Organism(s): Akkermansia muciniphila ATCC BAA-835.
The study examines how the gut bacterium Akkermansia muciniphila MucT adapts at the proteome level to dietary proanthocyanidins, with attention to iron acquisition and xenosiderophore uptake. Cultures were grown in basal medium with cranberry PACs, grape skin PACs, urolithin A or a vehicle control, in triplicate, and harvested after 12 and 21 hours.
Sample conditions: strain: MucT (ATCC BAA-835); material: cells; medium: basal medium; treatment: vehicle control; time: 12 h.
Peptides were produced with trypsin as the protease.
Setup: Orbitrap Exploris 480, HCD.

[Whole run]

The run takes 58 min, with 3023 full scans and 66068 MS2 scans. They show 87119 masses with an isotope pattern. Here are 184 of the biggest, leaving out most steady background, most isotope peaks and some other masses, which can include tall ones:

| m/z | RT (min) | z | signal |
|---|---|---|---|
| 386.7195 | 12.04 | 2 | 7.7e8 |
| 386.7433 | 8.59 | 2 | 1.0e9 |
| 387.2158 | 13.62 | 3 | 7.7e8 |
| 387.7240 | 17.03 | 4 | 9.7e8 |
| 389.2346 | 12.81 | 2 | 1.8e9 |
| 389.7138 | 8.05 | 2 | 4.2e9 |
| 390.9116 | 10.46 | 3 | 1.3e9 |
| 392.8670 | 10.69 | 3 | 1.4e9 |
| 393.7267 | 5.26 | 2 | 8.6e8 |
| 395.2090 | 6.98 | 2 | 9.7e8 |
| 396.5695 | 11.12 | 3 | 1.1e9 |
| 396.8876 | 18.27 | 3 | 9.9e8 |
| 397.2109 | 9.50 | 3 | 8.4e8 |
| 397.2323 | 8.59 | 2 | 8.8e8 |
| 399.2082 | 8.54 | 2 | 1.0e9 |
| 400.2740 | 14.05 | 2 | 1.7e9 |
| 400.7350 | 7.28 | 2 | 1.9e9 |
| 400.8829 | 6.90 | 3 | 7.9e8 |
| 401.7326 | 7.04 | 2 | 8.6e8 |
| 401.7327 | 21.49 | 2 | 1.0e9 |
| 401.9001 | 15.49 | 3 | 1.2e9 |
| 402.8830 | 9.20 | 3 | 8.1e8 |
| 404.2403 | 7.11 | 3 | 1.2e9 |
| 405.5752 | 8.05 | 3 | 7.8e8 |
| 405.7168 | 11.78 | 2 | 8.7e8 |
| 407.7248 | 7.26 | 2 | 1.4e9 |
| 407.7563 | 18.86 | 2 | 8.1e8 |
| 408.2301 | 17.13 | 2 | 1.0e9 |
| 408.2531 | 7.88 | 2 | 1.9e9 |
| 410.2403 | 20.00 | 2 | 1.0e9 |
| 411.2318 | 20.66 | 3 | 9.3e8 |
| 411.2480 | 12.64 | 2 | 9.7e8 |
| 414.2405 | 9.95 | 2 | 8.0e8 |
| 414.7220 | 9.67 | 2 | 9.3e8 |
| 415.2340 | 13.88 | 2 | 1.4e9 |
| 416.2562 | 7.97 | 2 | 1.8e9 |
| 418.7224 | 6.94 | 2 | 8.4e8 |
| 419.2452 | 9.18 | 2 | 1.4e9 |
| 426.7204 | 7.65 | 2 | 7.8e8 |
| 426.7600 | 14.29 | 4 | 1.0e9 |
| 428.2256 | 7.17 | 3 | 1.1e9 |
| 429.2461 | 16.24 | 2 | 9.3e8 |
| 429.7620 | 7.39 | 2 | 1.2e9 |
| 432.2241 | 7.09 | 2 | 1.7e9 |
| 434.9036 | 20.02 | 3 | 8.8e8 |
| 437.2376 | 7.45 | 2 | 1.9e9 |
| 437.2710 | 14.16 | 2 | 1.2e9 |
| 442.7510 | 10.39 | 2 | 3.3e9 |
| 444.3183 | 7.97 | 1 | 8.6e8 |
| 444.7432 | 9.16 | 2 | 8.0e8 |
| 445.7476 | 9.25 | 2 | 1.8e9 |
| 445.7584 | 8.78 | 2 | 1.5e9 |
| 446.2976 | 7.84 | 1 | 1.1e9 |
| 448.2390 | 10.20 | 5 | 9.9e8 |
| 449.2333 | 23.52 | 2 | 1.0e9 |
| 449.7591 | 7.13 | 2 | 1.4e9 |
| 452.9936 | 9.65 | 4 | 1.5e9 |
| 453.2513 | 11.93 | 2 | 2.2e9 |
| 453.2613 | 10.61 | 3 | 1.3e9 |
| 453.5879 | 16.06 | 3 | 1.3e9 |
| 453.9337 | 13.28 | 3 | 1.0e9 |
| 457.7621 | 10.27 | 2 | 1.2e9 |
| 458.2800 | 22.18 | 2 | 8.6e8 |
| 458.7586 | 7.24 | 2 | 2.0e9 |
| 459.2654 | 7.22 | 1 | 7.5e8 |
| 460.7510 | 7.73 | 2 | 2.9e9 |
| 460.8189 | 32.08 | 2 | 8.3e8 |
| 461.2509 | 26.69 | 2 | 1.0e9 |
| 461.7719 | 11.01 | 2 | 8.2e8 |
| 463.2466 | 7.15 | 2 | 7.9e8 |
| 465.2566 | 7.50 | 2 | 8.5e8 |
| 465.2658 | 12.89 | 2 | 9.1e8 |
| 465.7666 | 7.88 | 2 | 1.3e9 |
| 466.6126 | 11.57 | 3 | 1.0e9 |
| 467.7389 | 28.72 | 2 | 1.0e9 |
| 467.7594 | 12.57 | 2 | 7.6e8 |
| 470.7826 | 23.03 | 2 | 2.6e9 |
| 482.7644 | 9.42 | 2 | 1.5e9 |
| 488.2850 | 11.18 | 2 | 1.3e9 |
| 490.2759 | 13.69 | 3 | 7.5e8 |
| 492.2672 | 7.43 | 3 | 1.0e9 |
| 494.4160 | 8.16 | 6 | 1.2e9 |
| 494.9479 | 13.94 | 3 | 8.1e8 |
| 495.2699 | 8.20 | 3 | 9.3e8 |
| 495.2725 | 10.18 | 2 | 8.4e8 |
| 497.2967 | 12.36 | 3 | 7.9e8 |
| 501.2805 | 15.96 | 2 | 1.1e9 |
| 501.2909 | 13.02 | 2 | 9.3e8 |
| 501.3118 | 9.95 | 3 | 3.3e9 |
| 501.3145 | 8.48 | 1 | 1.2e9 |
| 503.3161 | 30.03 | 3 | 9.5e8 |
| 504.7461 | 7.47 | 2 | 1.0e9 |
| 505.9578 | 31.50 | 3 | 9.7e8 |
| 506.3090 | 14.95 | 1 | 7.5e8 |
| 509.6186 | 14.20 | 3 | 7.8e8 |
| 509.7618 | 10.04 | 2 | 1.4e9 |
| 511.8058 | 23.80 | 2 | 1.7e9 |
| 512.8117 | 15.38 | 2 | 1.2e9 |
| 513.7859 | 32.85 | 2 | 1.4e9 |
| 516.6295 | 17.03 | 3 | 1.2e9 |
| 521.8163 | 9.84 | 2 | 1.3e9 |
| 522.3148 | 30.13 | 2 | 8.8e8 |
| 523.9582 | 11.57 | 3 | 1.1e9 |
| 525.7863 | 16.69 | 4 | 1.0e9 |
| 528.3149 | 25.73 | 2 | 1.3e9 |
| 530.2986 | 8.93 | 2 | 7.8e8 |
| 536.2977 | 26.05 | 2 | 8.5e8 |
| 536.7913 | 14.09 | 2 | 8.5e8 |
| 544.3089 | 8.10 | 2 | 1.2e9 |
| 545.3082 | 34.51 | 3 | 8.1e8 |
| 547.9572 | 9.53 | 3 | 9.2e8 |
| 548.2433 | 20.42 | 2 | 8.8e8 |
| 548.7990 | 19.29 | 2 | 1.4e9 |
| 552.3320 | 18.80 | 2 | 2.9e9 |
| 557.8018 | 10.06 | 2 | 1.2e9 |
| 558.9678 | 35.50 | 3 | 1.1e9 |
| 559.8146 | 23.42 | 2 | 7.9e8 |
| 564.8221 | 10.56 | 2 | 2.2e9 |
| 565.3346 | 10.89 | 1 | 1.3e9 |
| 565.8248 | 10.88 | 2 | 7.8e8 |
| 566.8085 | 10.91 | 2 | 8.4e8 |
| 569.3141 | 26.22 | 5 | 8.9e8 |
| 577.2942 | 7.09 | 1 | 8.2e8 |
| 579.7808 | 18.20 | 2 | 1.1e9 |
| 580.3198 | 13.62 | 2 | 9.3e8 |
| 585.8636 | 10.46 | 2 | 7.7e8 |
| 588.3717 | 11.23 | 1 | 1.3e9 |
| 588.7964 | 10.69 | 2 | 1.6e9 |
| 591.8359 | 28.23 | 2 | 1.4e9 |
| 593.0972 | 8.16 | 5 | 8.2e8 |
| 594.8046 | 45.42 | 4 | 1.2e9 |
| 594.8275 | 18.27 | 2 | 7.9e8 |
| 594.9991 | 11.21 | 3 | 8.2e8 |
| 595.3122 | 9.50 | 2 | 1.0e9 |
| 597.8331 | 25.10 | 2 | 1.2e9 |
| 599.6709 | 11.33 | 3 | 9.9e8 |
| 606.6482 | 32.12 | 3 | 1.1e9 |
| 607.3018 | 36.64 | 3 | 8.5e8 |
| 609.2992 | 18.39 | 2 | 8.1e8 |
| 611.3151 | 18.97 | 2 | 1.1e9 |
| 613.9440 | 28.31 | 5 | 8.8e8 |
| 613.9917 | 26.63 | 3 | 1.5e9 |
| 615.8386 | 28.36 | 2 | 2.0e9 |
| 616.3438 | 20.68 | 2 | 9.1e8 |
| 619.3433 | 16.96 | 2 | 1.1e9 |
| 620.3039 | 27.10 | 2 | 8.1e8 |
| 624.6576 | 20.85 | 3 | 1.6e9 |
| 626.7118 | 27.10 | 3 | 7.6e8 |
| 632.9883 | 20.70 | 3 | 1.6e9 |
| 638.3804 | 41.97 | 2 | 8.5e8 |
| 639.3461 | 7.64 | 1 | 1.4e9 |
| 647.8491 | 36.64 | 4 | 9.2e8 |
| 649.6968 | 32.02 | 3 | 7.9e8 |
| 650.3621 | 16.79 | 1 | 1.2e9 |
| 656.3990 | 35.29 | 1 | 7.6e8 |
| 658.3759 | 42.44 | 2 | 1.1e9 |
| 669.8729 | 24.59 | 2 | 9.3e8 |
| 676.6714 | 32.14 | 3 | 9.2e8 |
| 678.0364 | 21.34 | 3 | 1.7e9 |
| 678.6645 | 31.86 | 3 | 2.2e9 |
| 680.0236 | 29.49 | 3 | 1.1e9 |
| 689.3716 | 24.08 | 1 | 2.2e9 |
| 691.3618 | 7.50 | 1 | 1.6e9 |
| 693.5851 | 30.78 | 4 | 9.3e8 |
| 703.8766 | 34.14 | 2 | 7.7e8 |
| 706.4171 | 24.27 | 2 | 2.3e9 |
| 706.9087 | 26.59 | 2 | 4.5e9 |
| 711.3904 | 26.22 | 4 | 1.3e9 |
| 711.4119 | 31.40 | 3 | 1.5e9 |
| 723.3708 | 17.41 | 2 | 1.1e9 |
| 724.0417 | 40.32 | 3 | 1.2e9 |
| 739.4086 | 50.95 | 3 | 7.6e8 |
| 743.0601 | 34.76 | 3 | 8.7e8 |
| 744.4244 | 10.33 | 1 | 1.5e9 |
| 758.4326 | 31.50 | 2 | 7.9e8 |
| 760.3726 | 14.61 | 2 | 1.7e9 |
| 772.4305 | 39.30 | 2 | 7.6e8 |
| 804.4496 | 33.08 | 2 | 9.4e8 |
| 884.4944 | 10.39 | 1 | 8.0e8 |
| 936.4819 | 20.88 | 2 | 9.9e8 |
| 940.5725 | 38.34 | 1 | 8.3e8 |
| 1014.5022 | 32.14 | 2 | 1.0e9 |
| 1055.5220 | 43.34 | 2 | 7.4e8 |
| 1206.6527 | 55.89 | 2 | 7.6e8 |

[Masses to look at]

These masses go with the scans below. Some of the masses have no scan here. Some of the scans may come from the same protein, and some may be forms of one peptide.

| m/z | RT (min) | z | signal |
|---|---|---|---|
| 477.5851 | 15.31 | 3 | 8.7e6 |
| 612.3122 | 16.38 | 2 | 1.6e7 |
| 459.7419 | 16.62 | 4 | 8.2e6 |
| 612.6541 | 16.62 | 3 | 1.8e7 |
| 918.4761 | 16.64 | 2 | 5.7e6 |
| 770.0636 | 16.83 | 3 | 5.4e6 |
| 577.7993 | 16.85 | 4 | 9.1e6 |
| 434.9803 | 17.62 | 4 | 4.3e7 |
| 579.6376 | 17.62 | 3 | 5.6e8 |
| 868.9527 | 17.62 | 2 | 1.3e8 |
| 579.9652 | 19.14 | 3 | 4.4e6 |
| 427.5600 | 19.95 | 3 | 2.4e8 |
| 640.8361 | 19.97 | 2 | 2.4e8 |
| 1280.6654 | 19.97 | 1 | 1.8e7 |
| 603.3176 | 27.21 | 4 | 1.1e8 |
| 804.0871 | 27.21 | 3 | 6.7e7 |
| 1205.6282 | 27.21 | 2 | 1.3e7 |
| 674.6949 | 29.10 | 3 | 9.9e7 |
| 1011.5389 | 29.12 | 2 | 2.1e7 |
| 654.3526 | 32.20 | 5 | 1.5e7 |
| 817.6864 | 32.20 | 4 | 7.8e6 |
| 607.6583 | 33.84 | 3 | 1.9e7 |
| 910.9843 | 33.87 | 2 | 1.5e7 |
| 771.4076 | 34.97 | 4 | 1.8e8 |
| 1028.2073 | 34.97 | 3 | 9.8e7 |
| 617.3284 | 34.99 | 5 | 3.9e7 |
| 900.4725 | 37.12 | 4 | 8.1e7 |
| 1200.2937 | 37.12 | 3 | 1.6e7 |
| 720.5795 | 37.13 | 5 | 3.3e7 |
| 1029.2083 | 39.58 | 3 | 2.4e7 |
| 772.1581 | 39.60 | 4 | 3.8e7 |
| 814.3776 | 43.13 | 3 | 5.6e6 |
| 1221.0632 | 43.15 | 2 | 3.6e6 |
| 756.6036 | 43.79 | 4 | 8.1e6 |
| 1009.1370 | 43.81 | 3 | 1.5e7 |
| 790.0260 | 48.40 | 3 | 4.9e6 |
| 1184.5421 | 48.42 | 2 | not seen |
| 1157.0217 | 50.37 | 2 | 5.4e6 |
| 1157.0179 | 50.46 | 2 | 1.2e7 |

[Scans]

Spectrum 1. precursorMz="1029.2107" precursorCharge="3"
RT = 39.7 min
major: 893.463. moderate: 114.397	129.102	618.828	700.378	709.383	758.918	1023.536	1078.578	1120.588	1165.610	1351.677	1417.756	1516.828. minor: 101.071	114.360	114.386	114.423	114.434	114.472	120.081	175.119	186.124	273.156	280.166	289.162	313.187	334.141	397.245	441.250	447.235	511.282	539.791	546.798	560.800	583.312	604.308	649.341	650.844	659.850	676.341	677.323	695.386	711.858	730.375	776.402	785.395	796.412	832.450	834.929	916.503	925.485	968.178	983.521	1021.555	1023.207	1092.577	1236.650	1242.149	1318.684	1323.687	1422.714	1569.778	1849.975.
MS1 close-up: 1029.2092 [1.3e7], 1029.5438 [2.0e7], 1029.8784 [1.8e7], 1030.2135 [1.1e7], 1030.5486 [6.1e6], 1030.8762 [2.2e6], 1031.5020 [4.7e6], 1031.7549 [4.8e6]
Best match: LAQQYGVRGFPTVVFADASGKPFGGFVGGR [near certain, 99%]
Explained peaks:
- Q immonium, 101.071
- F immonium, 120.081
- y(1), 175.119
- GK internal, 186.124
- SGK internal, 273.156
- y(3), 289.162
- b(3), 313.187
- FAD internal, 334.141
- PTVV internal, 397.245
- b(4), 441.250
- y(9)++, 447.235
- y(10)++, 511.282
- y(11)++, 539.791
- b(10)++, 560.800
- y(12)++, 583.312
- b(5), 604.308
- y(13)++, 618.828
- y(7), 649.341
- b(12)-H2O++, 650.844
- b(12)++, 659.850
- y(14)++, 676.341
- b(13)-H2O++, 700.378
- b(13)++, 709.383
- y(15)++, 711.858
- b(14)++, 758.918
- y(16)++, 785.395
- y(8), 796.412
- b(15)++, 832.450
- y(17)++, 834.929
- y(9), 893.463
- b(8), 916.503
- b(17)++, 925.485
- y(20)++, 983.521
- y(10), 1021.555
- precursor-H2O+++, 1023.207
- precursor-NH3+++, 1023.536
- y(11), 1078.578
- b(10), 1120.588
- y(12), 1165.610
- y(13), 1236.650
- b(12), 1318.684
- y(14), 1351.677
- b(13), 1417.756
- y(15), 1422.714
- b(14), 1516.828
- y(16), 1569.778
- b(17), 1849.975

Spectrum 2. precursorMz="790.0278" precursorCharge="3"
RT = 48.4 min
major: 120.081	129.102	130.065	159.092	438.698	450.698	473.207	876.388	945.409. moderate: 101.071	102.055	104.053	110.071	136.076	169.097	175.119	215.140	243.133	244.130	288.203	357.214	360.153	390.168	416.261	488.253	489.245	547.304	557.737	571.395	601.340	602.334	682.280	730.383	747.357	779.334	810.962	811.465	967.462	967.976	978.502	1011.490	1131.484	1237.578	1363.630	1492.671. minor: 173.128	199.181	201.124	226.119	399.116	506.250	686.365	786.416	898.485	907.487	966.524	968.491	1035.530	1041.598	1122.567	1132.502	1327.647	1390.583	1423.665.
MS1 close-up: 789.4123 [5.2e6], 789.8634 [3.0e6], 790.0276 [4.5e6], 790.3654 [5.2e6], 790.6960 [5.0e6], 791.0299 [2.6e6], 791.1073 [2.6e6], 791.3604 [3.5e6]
Best match: not identified

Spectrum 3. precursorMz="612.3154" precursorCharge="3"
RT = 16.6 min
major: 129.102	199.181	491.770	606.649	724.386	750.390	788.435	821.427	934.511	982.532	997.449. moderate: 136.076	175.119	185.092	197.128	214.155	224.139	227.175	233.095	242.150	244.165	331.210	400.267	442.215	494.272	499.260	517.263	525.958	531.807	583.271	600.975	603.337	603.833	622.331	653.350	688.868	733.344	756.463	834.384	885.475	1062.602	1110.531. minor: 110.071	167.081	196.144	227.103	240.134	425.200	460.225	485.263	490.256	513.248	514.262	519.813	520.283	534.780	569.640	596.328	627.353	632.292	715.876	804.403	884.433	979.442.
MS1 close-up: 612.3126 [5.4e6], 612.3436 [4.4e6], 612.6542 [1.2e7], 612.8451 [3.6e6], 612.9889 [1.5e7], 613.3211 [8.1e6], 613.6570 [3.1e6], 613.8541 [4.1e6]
Best match: unknown

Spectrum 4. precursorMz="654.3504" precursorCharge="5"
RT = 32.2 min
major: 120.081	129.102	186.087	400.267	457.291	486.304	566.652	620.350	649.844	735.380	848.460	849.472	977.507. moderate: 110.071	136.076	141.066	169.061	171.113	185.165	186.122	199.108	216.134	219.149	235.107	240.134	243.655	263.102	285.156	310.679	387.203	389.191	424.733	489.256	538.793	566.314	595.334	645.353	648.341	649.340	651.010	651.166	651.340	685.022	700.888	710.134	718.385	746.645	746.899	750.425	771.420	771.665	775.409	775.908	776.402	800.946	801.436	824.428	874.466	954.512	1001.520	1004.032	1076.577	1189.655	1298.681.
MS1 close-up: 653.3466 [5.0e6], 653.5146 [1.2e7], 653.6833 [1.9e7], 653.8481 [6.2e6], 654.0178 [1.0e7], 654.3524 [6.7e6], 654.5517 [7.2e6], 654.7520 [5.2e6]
Best match: ANVFSKPDFQKEAQKNFVLVELDYPRGK [very likely, 90%]
Explained peaks:
- F immonium, 120.081
- y(1)-H2O, 129.102
- Y immonium, 136.076
- b(2)-NH3, 169.061
- b(2), 186.087
- y(2)-H2O, 186.122
- b(3), 285.156
- y(5)++, 310.679
- y(7)++, 424.733
- y(4), 457.291
- y(8)++, 489.256
- y(9)++, 538.793
- y(10)++, 595.334
- y(5), 620.350
- y(6), 735.380
- y(7), 848.460
- y(22)+++, 874.466
- y(8), 977.507
- y(9), 1076.577
- y(10), 1189.655

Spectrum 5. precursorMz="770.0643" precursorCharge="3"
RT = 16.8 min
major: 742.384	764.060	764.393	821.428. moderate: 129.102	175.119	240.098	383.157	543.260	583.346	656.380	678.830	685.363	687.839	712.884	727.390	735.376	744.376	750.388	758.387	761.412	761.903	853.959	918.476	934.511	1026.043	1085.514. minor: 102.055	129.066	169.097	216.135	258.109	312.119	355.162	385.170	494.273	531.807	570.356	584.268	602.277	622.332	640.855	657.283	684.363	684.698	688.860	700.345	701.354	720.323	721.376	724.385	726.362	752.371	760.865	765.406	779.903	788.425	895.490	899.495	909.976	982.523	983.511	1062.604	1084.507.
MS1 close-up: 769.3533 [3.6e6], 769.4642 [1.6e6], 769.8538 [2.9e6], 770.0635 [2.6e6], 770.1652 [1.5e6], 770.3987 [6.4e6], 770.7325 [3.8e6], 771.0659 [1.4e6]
Best match: EQSKEMKAANEKLAQQYGVR [near certain, 99%]
Explained peaks:
- a(1), 102.055
- y(1), 175.119
- SK internal, 216.135
- b(2)-H2O, 240.098
- b(2), 258.109
- y(4), 494.273
- y(9)++, 531.807
- b(5)-H2O, 584.268
- b(5), 602.277
- y(5), 622.332
- b(12)-H2O++, 678.830
- y(18)+++, 684.363
- y(18)+++ 13C, 684.698
- b(12)++, 687.839
- y(13)++, 724.385
- b(13)-H2O++, 735.376
- b(13)++, 744.376
- y(6), 750.388
- precursor-H2O+++, 764.060
- precursor-NH3+++, 764.393
- b(14)++, 779.903
- y(7), 821.428
- y(15)++, 853.959
- y(16)++, 918.476
- y(8), 934.511
- y(17)++, 982.523
- y(18)++, 1026.043
- y(9), 1062.604

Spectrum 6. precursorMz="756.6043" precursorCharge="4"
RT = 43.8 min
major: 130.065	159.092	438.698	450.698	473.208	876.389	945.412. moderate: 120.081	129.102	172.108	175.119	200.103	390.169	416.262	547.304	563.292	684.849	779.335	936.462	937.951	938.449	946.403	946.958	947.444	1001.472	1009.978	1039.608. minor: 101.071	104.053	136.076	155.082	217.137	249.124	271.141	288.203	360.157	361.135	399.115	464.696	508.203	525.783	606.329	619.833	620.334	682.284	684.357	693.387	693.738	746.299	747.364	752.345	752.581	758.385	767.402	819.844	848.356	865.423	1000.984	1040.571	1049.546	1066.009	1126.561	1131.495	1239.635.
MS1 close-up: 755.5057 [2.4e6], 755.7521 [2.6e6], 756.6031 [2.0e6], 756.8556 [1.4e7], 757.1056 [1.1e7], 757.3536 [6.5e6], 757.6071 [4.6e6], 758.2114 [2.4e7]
Best match: not identified

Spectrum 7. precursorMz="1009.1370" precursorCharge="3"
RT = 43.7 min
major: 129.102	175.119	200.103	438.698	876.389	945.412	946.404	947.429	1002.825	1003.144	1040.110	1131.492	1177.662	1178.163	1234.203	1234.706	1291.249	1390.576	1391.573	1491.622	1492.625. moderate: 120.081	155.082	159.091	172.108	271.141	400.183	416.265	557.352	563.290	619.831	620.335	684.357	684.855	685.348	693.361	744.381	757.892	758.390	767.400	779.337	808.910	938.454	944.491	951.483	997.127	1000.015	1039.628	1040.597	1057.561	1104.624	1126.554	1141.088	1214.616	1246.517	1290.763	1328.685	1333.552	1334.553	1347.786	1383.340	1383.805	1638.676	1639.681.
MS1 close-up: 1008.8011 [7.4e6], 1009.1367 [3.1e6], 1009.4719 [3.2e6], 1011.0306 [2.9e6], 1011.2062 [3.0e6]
Best match: QAAEQKKDLMIEFTGSDWCPPCMQLR [very likely, 90%]
Explained peaks:
- F immonium, 120.081
- W immonium, 159.091
- a(2), 172.108
- y(1), 175.119
- b(2), 200.103
- b(3), 271.141
- b(4), 400.183
- y(3), 416.265
- b(10)-H2O++, 563.290
- b(11)-H2O++, 619.831
- b(11)-H2O++ 13C, 620.335
- b(12)-H2O++, 684.357
- b(12)-H2O++ 13C, 684.855
- b(12)++, 693.361
- b(13)-H2O++, 757.892
- b(13)-H2O++ 13C, 758.390
- b(7)-NH3, 767.400
- b(14)-NH3++, 808.910
- b(17)-NH3++, 938.454
- y(8), 947.429
- precursor-H2O+++, 1003.144
- b(10)-NH3, 1126.554

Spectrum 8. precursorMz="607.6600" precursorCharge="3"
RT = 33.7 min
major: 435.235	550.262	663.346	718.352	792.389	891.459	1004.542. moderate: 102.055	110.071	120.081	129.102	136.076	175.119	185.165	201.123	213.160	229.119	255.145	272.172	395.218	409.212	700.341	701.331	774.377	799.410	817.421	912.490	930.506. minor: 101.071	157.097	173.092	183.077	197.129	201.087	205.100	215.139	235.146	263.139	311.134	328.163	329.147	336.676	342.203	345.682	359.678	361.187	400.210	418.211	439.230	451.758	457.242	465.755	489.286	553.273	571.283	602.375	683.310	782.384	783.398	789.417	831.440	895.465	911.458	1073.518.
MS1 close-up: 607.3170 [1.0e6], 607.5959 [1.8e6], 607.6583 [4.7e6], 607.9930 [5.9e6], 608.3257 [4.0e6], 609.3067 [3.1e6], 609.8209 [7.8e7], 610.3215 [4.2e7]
Best match: EAQKNFVLVELDYPR [near certain, 99%]
Explained peaks:
- Q immonium, 101.071
- a(1), 102.055
- F immonium, 120.081
- Y immonium, 136.076
- a(2), 173.092
- y(1), 175.119
- b(2)-H2O, 183.077
- VL-CO internal, 185.165
- b(2), 201.087
- VE-CO internal, 201.123
- VL internal, 213.160
- VE internal, 229.119
- y(2)-NH3, 255.145
- y(2), 272.172
- b(3)-H2O, 311.134
- b(3), 329.147
- LVE internal, 342.203
- b(6)++, 359.678
- NFV internal, 361.187
- b(7)-H2O++, 400.210
- b(7)++, 409.212
- y(3)-NH3, 418.211
- y(3), 435.235
- b(4)-H2O, 439.230
- b(4), 457.242
- b(8)++, 465.755
- y(4), 550.262
- b(5)-H2O, 553.273
- b(5), 571.283
- y(5), 663.346
- b(6)-H2O, 700.341
- b(6)-NH3, 701.331
- b(6), 718.352
- y(6)-H2O, 774.377
- y(6), 792.389
- b(7)-H2O, 799.410
- b(7), 817.421
- y(7), 891.459
- b(8)-H2O, 912.490
- b(8), 930.506
- y(8), 1004.542

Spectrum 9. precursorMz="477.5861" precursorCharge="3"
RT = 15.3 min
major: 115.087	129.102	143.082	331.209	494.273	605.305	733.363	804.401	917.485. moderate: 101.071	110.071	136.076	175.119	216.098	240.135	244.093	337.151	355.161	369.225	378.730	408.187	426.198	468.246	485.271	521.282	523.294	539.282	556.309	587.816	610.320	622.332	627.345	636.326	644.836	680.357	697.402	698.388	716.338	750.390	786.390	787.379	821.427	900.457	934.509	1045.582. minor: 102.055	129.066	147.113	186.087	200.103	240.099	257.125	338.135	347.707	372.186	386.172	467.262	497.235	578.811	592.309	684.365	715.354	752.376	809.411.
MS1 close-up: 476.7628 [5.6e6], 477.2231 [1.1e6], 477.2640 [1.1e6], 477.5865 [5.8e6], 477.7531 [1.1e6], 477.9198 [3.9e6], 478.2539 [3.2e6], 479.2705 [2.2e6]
Best match: unassigned

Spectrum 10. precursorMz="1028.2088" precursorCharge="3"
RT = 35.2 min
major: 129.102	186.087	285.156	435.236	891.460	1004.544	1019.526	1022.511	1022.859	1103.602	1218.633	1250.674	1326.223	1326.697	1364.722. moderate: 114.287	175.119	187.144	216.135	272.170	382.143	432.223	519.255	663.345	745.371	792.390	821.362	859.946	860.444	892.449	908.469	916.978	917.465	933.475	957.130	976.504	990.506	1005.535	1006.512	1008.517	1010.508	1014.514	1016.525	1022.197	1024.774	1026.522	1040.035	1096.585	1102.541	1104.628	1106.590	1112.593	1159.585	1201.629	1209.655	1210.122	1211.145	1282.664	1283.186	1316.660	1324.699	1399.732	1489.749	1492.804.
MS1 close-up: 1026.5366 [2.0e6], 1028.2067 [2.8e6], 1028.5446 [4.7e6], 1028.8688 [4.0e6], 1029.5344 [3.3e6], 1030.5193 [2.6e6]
Against scan 4, the neutral mass is about 185.11 Da lighter. Recurring here: scan 4's b(2) and b(3). Moved by the same mass: that scan's y(5) to 435.236 (y(3) here), y(7) to 663.345 (y(5) here), y(8) to 792.390 (y(6) here), y(9) to 891.460 (y(7) here), y(10) to 1004.544 (y(8) here).
Best match: ANVFSKPDFQKEAQKNFVLVELDYPR [near certain, 99%]
Explained peaks:
- y(1), 175.119
- b(2), 186.087
- SK internal, 216.135
- y(2), 272.170
- b(3), 285.156
- b(4), 432.223
- y(3), 435.236
- b(5), 519.255
- y(5), 663.345
- y(6), 792.390
- b(15)++, 859.946
- b(15)++ 13C, 860.444
- y(7), 891.460
- b(16)-NH3++, 908.469
- b(16)++, 916.978
- b(17)++, 990.506
- y(8), 1004.544
- b(9), 1006.512
- precursor-H2O+++, 1022.197
- b(18)++, 1040.035
- b(19)++, 1096.585
- y(9), 1103.602
- y(18)++, 1112.593
- b(21)-H2O++, 1201.629
- y(20)-NH3++, 1210.122
- y(20)++, 1218.633
- y(10), 1250.674
- y(21)++, 1282.664
- b(23)++, 1324.699
- y(11), 1364.722
- y(23)++, 1399.732
- y(12), 1492.804

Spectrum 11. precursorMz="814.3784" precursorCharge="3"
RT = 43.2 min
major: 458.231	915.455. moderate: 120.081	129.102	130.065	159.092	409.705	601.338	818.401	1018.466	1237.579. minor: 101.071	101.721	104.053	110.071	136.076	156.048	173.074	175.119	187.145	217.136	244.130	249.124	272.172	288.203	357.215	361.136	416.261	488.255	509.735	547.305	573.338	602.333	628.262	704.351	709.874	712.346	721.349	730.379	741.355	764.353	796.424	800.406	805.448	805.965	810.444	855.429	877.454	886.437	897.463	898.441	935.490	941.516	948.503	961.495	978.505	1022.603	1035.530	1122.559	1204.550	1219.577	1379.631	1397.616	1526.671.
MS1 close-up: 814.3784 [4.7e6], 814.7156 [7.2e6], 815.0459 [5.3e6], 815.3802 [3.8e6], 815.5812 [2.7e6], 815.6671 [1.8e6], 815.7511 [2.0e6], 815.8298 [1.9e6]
Best match: KDLMIEFTGSDWCPPC(+71.04)MQLR [very likely, 90%]
Explained peaks:
- Q immonium, 101.071
- M immonium, 104.053
- F immonium, 120.081
- W immonium, 159.092
- y(1), 175.119
- b(2), 244.130
- FT internal, 249.124
- y(2), 288.203
- b(3), 357.215
- TGSD internal, 361.136
- y(6)++, 409.705
- y(3), 416.261
- y(7)++, 458.231
- b(4), 488.255
- y(8)++, 509.735
- y(4), 547.305
- b(5), 601.338
- PPC(+71.04)MQ internal, 628.262
- y(5), 721.349
- b(6), 730.379
- y(6), 818.401
- b(7), 877.454
- y(7), 915.455
- b(8), 978.505
- y(8), 1018.466
- b(9), 1035.530
- b(10), 1122.559
- y(9), 1204.550
- b(11)-H2O, 1219.577
- b(11), 1237.579
- b(13), 1526.671

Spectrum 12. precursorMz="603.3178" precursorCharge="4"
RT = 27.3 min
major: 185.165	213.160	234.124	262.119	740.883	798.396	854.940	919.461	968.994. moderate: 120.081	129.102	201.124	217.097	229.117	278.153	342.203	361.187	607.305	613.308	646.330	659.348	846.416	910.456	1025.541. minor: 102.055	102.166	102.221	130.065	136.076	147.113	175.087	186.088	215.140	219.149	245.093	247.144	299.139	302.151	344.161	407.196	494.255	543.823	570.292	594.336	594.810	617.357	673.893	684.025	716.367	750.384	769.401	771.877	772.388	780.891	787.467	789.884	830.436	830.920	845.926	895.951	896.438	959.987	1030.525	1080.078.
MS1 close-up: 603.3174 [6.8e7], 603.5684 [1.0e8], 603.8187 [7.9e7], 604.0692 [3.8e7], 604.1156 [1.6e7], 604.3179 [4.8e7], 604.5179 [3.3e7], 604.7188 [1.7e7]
Best match: NFVLVELDYPRGKEQSKEMK [near certain, 99%]
Explained peaks:
- E immonium, 102.055
- F immonium, 120.081
- y(1)-H2O, 129.102
- Y immonium, 136.076
- y(1), 147.113
- VL-CO internal, 185.165
- VE-CO internal, 201.124
- VL internal, 213.160
- FV-CO internal, 219.149
- VE internal, 229.117
- a(2), 234.124
- b(2)-NH3, 245.093
- FV internal, 247.144
- b(2), 262.119
- y(2), 278.153
- LVE internal, 342.203
- b(3)-NH3, 344.161
- b(3), 361.187
- y(3), 407.196
- y(12)+++, 494.255
- y(14)+++, 570.292
- y(15)+++, 613.308
- y(16)+++, 646.330
- y(11)++, 659.348
- y(17)+++, 684.025
- y(12)++, 740.883
- y(6), 750.384
- y(13)-NH3++, 789.884
- y(13)++, 798.396
- y(14)-H2O++, 845.926
- y(14)-NH3++, 846.416
- y(14)++, 854.940
- y(15)-H2O++, 910.456
- y(15)++, 919.461
- y(16)-H2O++, 959.987
- y(16)++, 968.994
- y(17)++, 1025.541

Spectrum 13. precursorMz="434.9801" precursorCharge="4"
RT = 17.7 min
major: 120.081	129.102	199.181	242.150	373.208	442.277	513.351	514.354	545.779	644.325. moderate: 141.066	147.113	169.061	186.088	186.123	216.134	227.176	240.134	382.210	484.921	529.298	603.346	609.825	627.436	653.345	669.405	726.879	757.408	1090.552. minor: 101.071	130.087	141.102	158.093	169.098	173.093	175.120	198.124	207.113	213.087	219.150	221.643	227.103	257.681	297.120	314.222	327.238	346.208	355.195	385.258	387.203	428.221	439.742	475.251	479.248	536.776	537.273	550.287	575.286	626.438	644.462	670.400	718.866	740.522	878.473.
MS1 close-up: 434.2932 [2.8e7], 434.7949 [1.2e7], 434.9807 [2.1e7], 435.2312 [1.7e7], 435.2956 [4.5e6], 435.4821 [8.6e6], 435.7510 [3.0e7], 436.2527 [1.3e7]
Against scan 10, the neutral mass is about 1345.71 Da lighter. Shared peaks include scan 10's b(2). Moved by the same mass, divided by the ion's charge: scan 10's y(18)++ to 439.742 (y(7)++ here), y(20)++ to 545.779 (y(9)++ here), y(23)++ to 726.879 (y(12)++ here).
Best match: ANVFSKPDFQKEAQK [near certain, 99%]
Explained peaks:
- Q immonium, 101.071
- F immonium, 120.081
- y(1)-H2O, 129.102
- y(1)-NH3, 130.087
- y(1), 147.113
- a(2), 158.093
- b(2)-NH3, 169.061
- b(2), 186.088
- y(3), 346.208
- y(7)++, 439.742
- y(4), 475.251
- y(12)+++, 484.921
- y(9)-H2O++, 536.776
- y(9)-NH3++, 537.273
- y(9)++, 545.779
- y(5), 603.346
- y(10)++, 609.825
- y(11)++, 653.345
- y(12)++, 726.879
- y(7), 878.473
- y(9), 1090.552
Looks chimeric with: LLDGVPEK (2+), giving b(2) 227.176, y(3) 373.208, y(5) 529.298, y(6) 644.325, y(7) 757.408

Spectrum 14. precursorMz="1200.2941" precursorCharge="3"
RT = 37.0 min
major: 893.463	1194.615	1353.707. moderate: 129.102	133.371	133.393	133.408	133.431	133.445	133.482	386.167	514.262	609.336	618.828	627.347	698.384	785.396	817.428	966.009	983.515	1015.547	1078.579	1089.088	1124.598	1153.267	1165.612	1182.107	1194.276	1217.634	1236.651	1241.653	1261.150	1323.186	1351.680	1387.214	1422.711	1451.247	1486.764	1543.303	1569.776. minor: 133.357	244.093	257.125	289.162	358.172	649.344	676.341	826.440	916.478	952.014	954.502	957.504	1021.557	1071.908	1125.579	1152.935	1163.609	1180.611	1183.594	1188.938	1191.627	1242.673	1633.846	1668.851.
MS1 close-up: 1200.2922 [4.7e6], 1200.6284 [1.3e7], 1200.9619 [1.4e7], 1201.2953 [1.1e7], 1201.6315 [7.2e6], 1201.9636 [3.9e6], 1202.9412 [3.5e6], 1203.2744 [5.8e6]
Against scan 1, this peptide measures about 513.25 Da heavier. Shared peaks include scan 1's y(13), y(13)++, y(14), y(14)++, y(15), y(16), y(16)++ and y(20)++. Moved by the same mass, divided by the ion's charge: scan 1's b(3) to 826.440 (b(8) here), b(4) to 954.502 (b(9) here), b(10) to 1633.846 (b(15) here), b(10)++ to 817.428 (b(15)++ here), b(12)++ to 916.478 (b(17)++ here).
Best match: AANEKLAQQYGVRGFPTVVFADASGKPFGGFVGGR [near certain, 99%]
Explained peaks:
- NE internal, 244.093
- b(3), 257.125
- y(3), 289.162
- a(4), 358.172
- b(4), 386.167
- b(5), 514.262
- b(6)-H2O, 609.336
- y(13)++, 618.828
- b(6), 627.347
- y(7), 649.344
- y(14)++, 676.341
- b(7), 698.384
- y(16)++, 785.396
- b(15)++, 817.428
- b(8), 826.440
- y(9), 893.463
- b(17)++, 916.478
- b(9), 954.502
- b(18)-NH3++, 957.504
- b(18)++, 966.009
- y(20)++, 983.515
- b(19)++, 1015.547
- y(10), 1021.557
- y(11), 1078.579
- b(20)++, 1089.088
- b(21)++, 1124.598
- y(33)+++, 1152.935
- y(33)+++ 13C, 1153.267
- y(23)++, 1163.609
- y(12), 1165.612
- b(22)++, 1182.107
- precursor-H2O+++, 1194.276
- precursor-NH3+++, 1194.615
- b(23)++, 1217.634
- y(13), 1236.651
- y(25)++, 1241.653
- b(24)++, 1261.150
- y(26)++, 1323.186
- y(14), 1351.680
- b(26)++, 1353.707
- y(27)++, 1387.214
- y(15), 1422.711
- y(28)++, 1451.247
- b(14), 1486.764
- y(30)++, 1543.303
- y(16), 1569.776
- b(15), 1633.846
- y(17), 1668.851

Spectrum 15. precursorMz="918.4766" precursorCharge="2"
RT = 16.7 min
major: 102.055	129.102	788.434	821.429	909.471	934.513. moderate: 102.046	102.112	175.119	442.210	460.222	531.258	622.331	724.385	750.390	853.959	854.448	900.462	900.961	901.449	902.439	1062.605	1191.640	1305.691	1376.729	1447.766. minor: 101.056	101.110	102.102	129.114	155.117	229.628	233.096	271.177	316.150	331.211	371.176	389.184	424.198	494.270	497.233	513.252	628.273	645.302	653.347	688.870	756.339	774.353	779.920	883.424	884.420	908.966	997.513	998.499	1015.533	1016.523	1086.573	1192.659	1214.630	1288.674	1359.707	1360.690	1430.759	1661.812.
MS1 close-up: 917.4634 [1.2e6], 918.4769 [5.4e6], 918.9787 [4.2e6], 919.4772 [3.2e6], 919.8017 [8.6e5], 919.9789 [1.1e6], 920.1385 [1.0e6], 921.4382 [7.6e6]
Against scan 5, the neutral mass is about 472.23 Da lighter. The peaks in common include that scan's y(4), y(5), y(6), y(7), y(8), y(9), y(13)++ and y(15)++.
Best match: EMKAANEKLAQQYGVR [near certain, 99%]
Explained peaks:
- a(1), 102.055
- R immonium, 129.114
- y(1), 175.119
- a(2), 233.096
- KAA internal, 271.177
- y(3), 331.211
- b(3)-H2O, 371.176
- b(3), 389.184
- b(4)-H2O, 442.210
- b(4), 460.222
- y(4), 494.270
- b(5)-H2O, 513.252
- b(5), 531.258
- y(5), 622.331
- b(6)-NH3, 628.273
- b(6), 645.302
- y(11)++, 653.347
- y(12)++, 688.870
- y(13)++, 724.385
- y(6), 750.390
- b(7)-H2O, 756.339
- b(7), 774.353
- y(14)-NH3++, 779.920
- y(14)++, 788.434
- y(7), 821.429
- y(15)++, 853.959
- b(8)-H2O, 884.420
- b(8), 902.439
- precursor-H2O++, 909.471
- y(8), 934.513
- b(9)-H2O, 997.513
- b(9)-NH3, 998.499
- b(9), 1015.533
- y(9), 1062.605
- b(10), 1086.573
- y(10), 1191.640
- b(11), 1214.630
- y(11)-NH3, 1288.674
- y(11), 1305.691
- y(12)-NH3, 1359.707
- y(12), 1376.729
- y(13)-NH3, 1430.759
- y(13), 1447.766
- b(15), 1661.812

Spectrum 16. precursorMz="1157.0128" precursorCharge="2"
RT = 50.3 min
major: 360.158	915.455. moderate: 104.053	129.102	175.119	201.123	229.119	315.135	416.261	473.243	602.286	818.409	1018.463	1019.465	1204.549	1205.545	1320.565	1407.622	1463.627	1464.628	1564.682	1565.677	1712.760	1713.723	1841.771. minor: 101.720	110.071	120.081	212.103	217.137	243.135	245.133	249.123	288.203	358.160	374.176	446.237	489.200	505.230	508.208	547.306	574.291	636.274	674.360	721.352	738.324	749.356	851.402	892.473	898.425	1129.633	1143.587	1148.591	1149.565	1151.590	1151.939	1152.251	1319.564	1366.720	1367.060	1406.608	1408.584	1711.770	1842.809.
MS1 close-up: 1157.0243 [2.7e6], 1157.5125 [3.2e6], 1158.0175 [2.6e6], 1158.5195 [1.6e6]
Against scan 11, the neutral mass is about 128.10 Da lighter. Shared peaks include scan 11's y(2), y(3), y(4), y(5), y(6), y(7), y(8) and y(9). Moved by the same mass: that scan's b(3) to 229.119 (b(2) here), b(4) to 360.158 (b(3) here), b(5) to 473.243 (b(4) here), b(6) to 602.286 (b(5) here), b(7) to 749.356 (b(6) here).
Best match: DLMIEFTGSDWCPPC(+71.04)MQLR [very likely, 90%]
Explained peaks:
- M immonium, 104.053
- F immonium, 120.081
- y(1), 175.119
- a(2), 201.123
- LM-CO internal, 217.137
- b(2), 229.119
- IE internal, 243.135
- LM internal, 245.133
- FT internal, 249.123
- y(2), 288.203
- b(3), 360.158
- MIE internal, 374.176
- y(3), 416.261
- b(4), 473.243
- y(4), 547.306
- a(5), 574.291
- b(5), 602.286
- y(5), 721.352
- b(6), 749.356
- y(6), 818.409
- y(7)-NH3, 898.425
- y(7), 915.455
- y(8), 1018.463
- y(8) 13C, 1019.465
- y(9), 1204.549
- y(9) 13C, 1205.545
- y(10), 1319.564
- y(11), 1406.608
- y(11) 13C, 1407.622
- y(12), 1463.627
- y(13), 1564.682
- y(14), 1711.770

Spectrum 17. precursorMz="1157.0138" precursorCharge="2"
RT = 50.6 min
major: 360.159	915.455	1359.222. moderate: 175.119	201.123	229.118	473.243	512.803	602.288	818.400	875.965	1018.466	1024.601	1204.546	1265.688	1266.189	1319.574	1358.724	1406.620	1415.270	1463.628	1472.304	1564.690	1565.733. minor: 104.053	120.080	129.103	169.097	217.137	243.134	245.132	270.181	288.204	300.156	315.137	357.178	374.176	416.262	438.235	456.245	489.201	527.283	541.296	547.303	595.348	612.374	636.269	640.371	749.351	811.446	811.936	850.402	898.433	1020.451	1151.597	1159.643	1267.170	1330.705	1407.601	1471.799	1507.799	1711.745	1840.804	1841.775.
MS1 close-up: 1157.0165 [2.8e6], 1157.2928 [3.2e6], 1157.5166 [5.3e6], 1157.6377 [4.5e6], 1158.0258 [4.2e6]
The same precursor as scan 16 and at about the same time. The peaks in common include that scan's y(7), y(8), y(9), y(10), y(11), y(12), y(13) and y(14).
Best match: DLMIEFTGSDWCPPC(+71.04)MQLR [likely, 75%]
Explained peaks:
- M immonium, 104.053
- F immonium, 120.080
- y(1), 175.119
- a(2), 201.123
- LM-CO internal, 217.137
- b(2), 229.118
- IE internal, 243.134
- LM internal, 245.132
- y(2), 288.204
- b(3), 360.159
- MIE internal, 374.176
- y(3), 416.262
- b(4), 473.243
- y(4), 547.303
- b(5), 602.288
- b(6), 749.351
- y(6), 818.400
- b(7), 850.402
- y(7)-NH3, 898.433
- y(7), 915.455
- y(8), 1018.466
- y(9), 1204.546
- y(10), 1319.574
- y(11), 1406.620
- y(12), 1463.628
- y(13), 1564.690
- y(14), 1711.745
- y(15), 1840.804

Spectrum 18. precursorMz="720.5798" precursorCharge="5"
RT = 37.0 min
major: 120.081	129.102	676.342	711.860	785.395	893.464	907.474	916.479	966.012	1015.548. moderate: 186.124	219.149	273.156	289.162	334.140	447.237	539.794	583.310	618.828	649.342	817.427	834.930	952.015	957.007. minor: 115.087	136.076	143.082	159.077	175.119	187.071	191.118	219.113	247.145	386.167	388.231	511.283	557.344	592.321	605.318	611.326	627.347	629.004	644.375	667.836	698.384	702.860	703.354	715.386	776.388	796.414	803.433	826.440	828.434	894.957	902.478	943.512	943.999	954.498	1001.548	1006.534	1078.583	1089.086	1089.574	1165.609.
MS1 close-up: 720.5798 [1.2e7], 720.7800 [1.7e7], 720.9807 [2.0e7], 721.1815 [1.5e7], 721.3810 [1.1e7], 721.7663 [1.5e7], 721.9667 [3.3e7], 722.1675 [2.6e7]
The same neutral mass as scan 14, at another charge and at about the same time. Recurring here: scan 14's y(3), y(7), y(9), y(11), y(12), y(13)++, y(14)++ and y(16)++.
Best match: AANEKLAQQYGVRGFPTVVFADASGKPFGGFVGGR [near certain, 99%]
Explained peaks:
- a(2), 115.087
- F immonium, 120.081
- Y immonium, 136.076
- b(2), 143.082
- AS internal, 159.077
- y(1), 175.119
- GK internal, 186.124
- AD internal, 187.071
- FA-CO internal, 191.118
- FA internal, 219.113
- VF-CO internal, 219.149
- VF internal, 247.145
- SGK internal, 273.156
- y(3), 289.162
- FAD internal, 334.140
- b(4), 386.167
- y(4), 388.231
- y(9)++, 447.237
- y(10)++, 511.283
- y(11)++, 539.794
- y(12)++, 583.310
- y(6), 592.321
- b(17)+++, 611.326
- y(13)++, 618.828
- b(6), 627.347
- y(7), 649.342
- y(14)-NH3++, 667.836
- y(14)++, 676.342
- b(7), 698.384
- y(15)-H2O++, 702.860
- y(15)-NH3++, 703.354
- y(15)++, 711.860
- b(13)++, 715.386
- y(16)-H2O++, 776.388
- y(16)++, 785.395
- y(8), 796.414
- b(15)++, 817.427
- b(8), 826.440
- y(17)++, 834.930
- y(9), 893.464
- b(17)-H2O++, 907.474
- b(17)++, 916.479
- b(9), 954.498
- b(18)-H2O++, 957.007
- b(18)++, 966.012
- b(19)-H2O++, 1006.534
- b(19)++, 1015.548
- y(11), 1078.583
- b(20)++, 1089.086
- y(12), 1165.609

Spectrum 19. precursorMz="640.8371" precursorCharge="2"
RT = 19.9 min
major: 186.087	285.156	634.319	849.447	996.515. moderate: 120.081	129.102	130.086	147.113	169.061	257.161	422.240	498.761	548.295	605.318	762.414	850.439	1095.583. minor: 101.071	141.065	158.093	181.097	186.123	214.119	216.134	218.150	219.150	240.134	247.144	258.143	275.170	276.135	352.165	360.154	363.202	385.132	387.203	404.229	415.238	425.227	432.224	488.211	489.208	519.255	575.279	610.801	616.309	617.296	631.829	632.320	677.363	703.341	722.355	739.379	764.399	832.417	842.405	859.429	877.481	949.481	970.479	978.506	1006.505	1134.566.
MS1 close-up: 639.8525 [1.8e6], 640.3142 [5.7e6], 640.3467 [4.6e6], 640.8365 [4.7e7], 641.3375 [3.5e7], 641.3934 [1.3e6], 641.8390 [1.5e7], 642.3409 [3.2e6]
Against scan 13, the neutral mass is about 456.23 Da lighter. Recurring here: scan 13's b(2) and y(1). Moved by the same mass, divided by the ion's charge: scan 13's y(7) to 422.240 (y(3) here), y(9) to 634.319 (y(5) here), y(11)++ to 425.227 (y(7)++ here), y(12)++ to 498.761 (y(8)++ here).
Best match: ANVFSKPDFQK [near certain, 99%]
Explained peaks:
- Q immonium, 101.071
- F immonium, 120.081
- y(1)-H2O, 129.102
- y(1)-NH3, 130.086
- y(1), 147.113
- a(2), 158.093
- b(2)-NH3, 169.061
- b(2), 186.087
- NV-CO internal, 186.123
- NV internal, 214.119
- SK internal, 216.134
- VF-CO internal, 219.150
- VF internal, 247.144
- a(3), 257.161
- y(2)-NH3, 258.143
- y(2), 275.170
- FQ internal, 276.135
- b(3), 285.156
- PDF internal, 360.154
- FSK internal, 363.202
- y(3)-H2O, 404.229
- y(3), 422.240
- y(7)++, 425.227
- b(4), 432.224
- PDFQ internal, 488.211
- y(8)++, 498.761
- b(5), 519.255
- y(9)++, 548.295
- y(10)++, 605.318
- y(5)-H2O, 616.309
- y(5)-NH3, 617.296
- precursor-H2O++, 631.829
- precursor-NH3++, 632.320
- y(5), 634.319
- y(6), 762.414
- y(7)-NH3, 832.417
- b(8)-NH3, 842.405
- y(7), 849.447
- b(8), 859.429
- y(8)-H2O, 978.506
- y(8), 996.515
- b(9), 1006.505
- y(9), 1095.583
- b(10), 1134.566

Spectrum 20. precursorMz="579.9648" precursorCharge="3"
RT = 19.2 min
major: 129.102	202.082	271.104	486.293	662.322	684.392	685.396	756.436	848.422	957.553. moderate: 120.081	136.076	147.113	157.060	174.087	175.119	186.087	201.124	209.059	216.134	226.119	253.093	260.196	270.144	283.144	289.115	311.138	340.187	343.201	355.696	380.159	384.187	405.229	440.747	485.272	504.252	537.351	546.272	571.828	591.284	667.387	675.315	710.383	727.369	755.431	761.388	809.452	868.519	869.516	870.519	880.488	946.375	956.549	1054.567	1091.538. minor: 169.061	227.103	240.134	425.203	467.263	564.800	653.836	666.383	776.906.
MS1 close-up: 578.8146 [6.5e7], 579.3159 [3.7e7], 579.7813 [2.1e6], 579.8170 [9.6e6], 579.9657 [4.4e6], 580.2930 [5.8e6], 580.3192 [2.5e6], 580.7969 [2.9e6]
Compared with scan 19, the neutral mass is about 457.21 Da heavier. Shared peaks include scan 19's b(2) and y(1). Moved by the same mass, divided by the ion's charge: scan 19's y(5) to 1091.538 (y(9) here), y(7)++ to 653.836 (y(11)++ here), y(8)++ to 727.369 (y(12)++ here), y(9)++ to 776.906 (y(13)++ here).
Best match: ANVFSKPDFQK(+42.01)EASK [very likely, 85%]
Explained peaks:
- F immonium, 120.081
- y(1)-H2O, 129.102
- y(1), 147.113
- b(2)-NH3, 169.061
- b(2), 186.087
- y(2)-H2O, 216.134
- y(9)++, 546.272
- y(11)++, 653.836
- y(12)++, 727.369
- y(13)++, 776.906
- y(9), 1091.538
Looks chimeric with: NSSLAPTPELK (2+), giving b(2) 202.082, y(2) 260.196, b(3) 289.115, y(4) 486.293, y(6) 684.392, y(7) 755.431, y(8) 868.519

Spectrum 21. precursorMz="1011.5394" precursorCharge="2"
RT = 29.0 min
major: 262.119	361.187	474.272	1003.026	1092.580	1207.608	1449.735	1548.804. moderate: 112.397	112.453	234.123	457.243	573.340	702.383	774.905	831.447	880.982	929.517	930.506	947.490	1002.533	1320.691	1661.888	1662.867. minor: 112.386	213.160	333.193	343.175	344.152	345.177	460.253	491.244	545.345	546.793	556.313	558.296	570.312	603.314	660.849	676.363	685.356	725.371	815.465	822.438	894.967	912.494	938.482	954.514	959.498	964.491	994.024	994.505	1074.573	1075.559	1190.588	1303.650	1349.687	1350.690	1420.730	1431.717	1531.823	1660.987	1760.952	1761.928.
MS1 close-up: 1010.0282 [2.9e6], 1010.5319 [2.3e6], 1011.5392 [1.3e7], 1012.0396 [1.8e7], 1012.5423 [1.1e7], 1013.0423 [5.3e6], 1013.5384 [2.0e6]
Relative to scan 12, this peptide measures about 388.18 Da lighter. The peaks in common include that scan's b(2) and b(3). Moved by the same mass, divided by the ion's charge: scan 12's y(12)++ to 546.793 (y(9)++ here), y(14)++ to 660.849 (y(11)++ here), y(15)++ to 725.371 (y(12)++ here), y(16)++ to 774.905 (y(13)++ here), y(17)++ to 831.447 (y(14)++ here).
Best match: NFVLVELDYPRGKEQSK [near certain, 99%]
Explained peaks:
- VL internal, 213.160
- a(2), 234.123
- b(2), 262.119
- a(3), 333.193
- b(3)-H2O, 343.175
- y(3)-NH3, 345.177
- b(3), 361.187
- b(4)-NH3, 457.243
- b(4), 474.272
- y(4), 491.244
- a(5), 545.345
- y(9)++, 546.793
- b(5)-NH3, 556.313
- b(5), 573.340
- y(11)++, 660.849
- y(6), 676.363
- b(6)-NH3, 685.356
- b(6), 702.383
- y(12)++, 725.371
- y(13)++, 774.905
- b(7), 815.465
- y(14)++, 831.447
- y(15)++, 880.982
- b(15)++, 894.967
- y(8), 929.517
- b(16)++, 938.482
- y(16)++, 954.514
- precursor-H2O++, 1002.533
- precursor-NH3++, 1003.026
- y(9)-H2O, 1074.573
- y(9), 1092.580
- y(10), 1207.608
- y(11), 1320.691
- y(12)-H2O, 1431.717
- y(12), 1449.735
- b(13), 1531.823
- y(13), 1548.804
- y(14), 1661.888
- y(15), 1760.952

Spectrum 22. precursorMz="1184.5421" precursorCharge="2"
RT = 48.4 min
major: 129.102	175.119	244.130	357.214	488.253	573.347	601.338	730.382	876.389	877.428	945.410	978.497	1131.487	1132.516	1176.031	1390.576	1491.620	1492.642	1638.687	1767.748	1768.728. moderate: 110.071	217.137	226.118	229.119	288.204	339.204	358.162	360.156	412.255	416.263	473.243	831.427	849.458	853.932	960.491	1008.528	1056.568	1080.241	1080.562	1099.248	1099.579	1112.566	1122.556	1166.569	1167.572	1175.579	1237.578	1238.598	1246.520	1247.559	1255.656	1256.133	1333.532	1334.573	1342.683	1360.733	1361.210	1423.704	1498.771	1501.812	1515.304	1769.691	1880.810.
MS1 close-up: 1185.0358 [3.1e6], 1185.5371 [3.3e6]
Best match: unidentified

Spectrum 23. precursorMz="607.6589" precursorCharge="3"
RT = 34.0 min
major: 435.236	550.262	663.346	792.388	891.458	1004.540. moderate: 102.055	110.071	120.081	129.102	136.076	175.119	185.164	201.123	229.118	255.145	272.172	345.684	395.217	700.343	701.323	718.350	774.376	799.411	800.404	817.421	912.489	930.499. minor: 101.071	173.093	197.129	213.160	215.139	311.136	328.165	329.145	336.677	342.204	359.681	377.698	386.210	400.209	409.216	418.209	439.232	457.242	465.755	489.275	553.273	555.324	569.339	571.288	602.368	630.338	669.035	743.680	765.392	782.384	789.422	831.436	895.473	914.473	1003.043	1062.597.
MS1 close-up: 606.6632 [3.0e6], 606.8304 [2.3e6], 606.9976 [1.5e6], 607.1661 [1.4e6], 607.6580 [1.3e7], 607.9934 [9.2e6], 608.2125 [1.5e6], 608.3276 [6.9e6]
The same precursor as scan 8 and at about the same time. Shared peaks include that scan's y(1), y(2), y(3), y(4), y(5), y(6), y(7) and y(8).
Best match: EAQKNFVLVELDYPR [near certain, 99%]
Explained peaks:
- Q immonium, 101.071
- a(1), 102.055
- F immonium, 120.081
- Y immonium, 136.076
- a(2), 173.093
- y(1), 175.119
- VL-CO internal, 185.164
- VE-CO internal, 201.123
- VL internal, 213.160
- VE internal, 229.118
- y(2)-NH3, 255.145
- y(2), 272.172
- b(3)-H2O, 311.136
- b(3), 329.145
- LVE internal, 342.204
- b(6)++, 359.681
- b(7)-H2O++, 400.209
- b(7)++, 409.216
- y(3)-NH3, 418.209
- y(3), 435.236
- b(4)-H2O, 439.232
- b(4), 457.242
- b(8)++, 465.755
- y(4), 550.262
- b(5)-H2O, 553.273
- b(5), 571.288
- y(5), 663.346
- b(6)-H2O, 700.343
- b(6)-NH3, 701.323
- b(6), 718.350
- y(6)-H2O, 774.376
- a(7), 789.422
- y(6), 792.388
- b(7)-H2O, 799.411
- b(7), 817.421
- y(7), 891.458
- b(8)-H2O, 912.489
- b(8), 930.499
- y(8), 1004.540

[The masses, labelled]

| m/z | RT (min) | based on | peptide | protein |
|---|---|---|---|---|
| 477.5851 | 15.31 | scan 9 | not assigned | - |
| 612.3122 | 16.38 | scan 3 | not assigned | - |
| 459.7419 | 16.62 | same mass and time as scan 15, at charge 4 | EMKAANEKLAQQYGVR | Thioredoxin domain (B2ULU7) |
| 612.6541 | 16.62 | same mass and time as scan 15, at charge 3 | EMKAANEKLAQQYGVR | Thioredoxin domain (B2ULU7) |
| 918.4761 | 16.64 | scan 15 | EMKAANEKLAQQYGVR | Thioredoxin domain (B2ULU7) |
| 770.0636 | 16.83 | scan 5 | EQSKEMKAANEKLAQQYGVR | Thioredoxin domain (B2ULU7) |
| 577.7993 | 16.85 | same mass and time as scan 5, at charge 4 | EQSKEMKAANEKLAQQYGVR | Thioredoxin domain (B2ULU7) |
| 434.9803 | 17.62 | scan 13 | ANVFSKPDFQKEAQK | Thioredoxin domain (B2ULU7) |
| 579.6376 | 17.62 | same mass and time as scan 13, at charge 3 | ANVFSKPDFQKEAQK | Thioredoxin domain (B2ULU7) |
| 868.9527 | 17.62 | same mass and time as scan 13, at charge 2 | ANVFSKPDFQKEAQK | Thioredoxin domain (B2ULU7) |
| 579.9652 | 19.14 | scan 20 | ANVFSKPDFQK(+42.01)EASK | a variant or close relative of Thioredoxin domain (B2ULU7) |
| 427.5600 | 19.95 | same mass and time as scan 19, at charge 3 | ANVFSKPDFQK | Thioredoxin domain (B2ULU7) |
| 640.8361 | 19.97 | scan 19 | ANVFSKPDFQK | Thioredoxin domain (B2ULU7) |
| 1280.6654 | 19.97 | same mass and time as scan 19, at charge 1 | ANVFSKPDFQK | Thioredoxin domain (B2ULU7) |
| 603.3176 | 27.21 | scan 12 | NFVLVELDYPRGKEQSKEMK | Thioredoxin domain (B2ULU7) |
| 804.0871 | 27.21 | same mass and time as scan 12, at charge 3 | NFVLVELDYPRGKEQSKEMK | Thioredoxin domain (B2ULU7) |
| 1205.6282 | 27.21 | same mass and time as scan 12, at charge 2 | NFVLVELDYPRGKEQSKEMK | Thioredoxin domain (B2ULU7) |
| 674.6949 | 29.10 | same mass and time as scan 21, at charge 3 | NFVLVELDYPRGKEQSK | Thioredoxin domain (B2ULU7) |
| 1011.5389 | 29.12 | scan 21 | NFVLVELDYPRGKEQSK | Thioredoxin domain (B2ULU7) |
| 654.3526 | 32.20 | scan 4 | ANVFSKPDFQKEAQKNFVLVELDYPRGK | Thioredoxin domain (B2ULU7) |
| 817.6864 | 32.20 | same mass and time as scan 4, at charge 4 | ANVFSKPDFQKEAQKNFVLVELDYPRGK | Thioredoxin domain (B2ULU7) |
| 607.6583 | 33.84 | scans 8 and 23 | EAQKNFVLVELDYPR | Thioredoxin domain (B2ULU7) |
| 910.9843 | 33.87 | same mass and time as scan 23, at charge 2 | EAQKNFVLVELDYPR | Thioredoxin domain (B2ULU7) |
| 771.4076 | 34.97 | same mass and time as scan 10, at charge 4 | ANVFSKPDFQKEAQKNFVLVELDYPR | Thioredoxin domain (B2ULU7) |
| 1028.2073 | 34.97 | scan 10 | ANVFSKPDFQKEAQKNFVLVELDYPR | Thioredoxin domain (B2ULU7) |
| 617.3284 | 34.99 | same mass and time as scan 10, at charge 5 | ANVFSKPDFQKEAQKNFVLVELDYPR | Thioredoxin domain (B2ULU7) |
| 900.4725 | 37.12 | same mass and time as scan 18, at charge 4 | AANEKLAQQYGVRGFPTVVFADASGKPFGGFVGGR | Thioredoxin domain (B2ULU7) |
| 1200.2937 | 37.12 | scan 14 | AANEKLAQQYGVRGFPTVVFADASGKPFGGFVGGR | Thioredoxin domain (B2ULU7) |
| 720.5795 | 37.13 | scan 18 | AANEKLAQQYGVRGFPTVVFADASGKPFGGFVGGR | Thioredoxin domain (B2ULU7) |
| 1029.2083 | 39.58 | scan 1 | LAQQYGVRGFPTVVFADASGKPFGGFVGGR | Thioredoxin domain (B2ULU7) |
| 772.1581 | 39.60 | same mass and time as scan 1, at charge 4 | LAQQYGVRGFPTVVFADASGKPFGGFVGGR | Thioredoxin domain (B2ULU7) |
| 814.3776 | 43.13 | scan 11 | KDLMIEFTGSDWCPPC(+71.04)MQLR | Thioredoxin domain (B2ULU7) |
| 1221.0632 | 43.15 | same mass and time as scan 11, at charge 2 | KDLMIEFTGSDWCPPC(+71.04)MQLR | Thioredoxin domain (B2ULU7) |
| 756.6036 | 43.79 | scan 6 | not assigned | - |
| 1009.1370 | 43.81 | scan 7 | QAAEQKKDLMIEFTGSDWCPPCMQLR | Thioredoxin domain (B2ULU7) |
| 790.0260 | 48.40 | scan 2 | not assigned | - |
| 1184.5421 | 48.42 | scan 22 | not assigned | - |
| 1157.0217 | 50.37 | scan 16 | DLMIEFTGSDWCPPC(+71.04)MQLR | Thioredoxin domain (B2ULU7) |
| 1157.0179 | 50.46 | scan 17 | DLMIEFTGSDWCPPC(+71.04)MQLR (uncertain) | Thioredoxin domain (B2ULU7), if the peptide is right |

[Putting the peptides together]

- Scans 1, 4, 5, 7, 8, 10, 11, 12, 13, 14, 15, 16, 18, 19, 20, 21 and 23: 15 peptides of Thioredoxin domain (Amuc_0147, B2ULU7) or of its close relatives. Scan 17 may belong here too.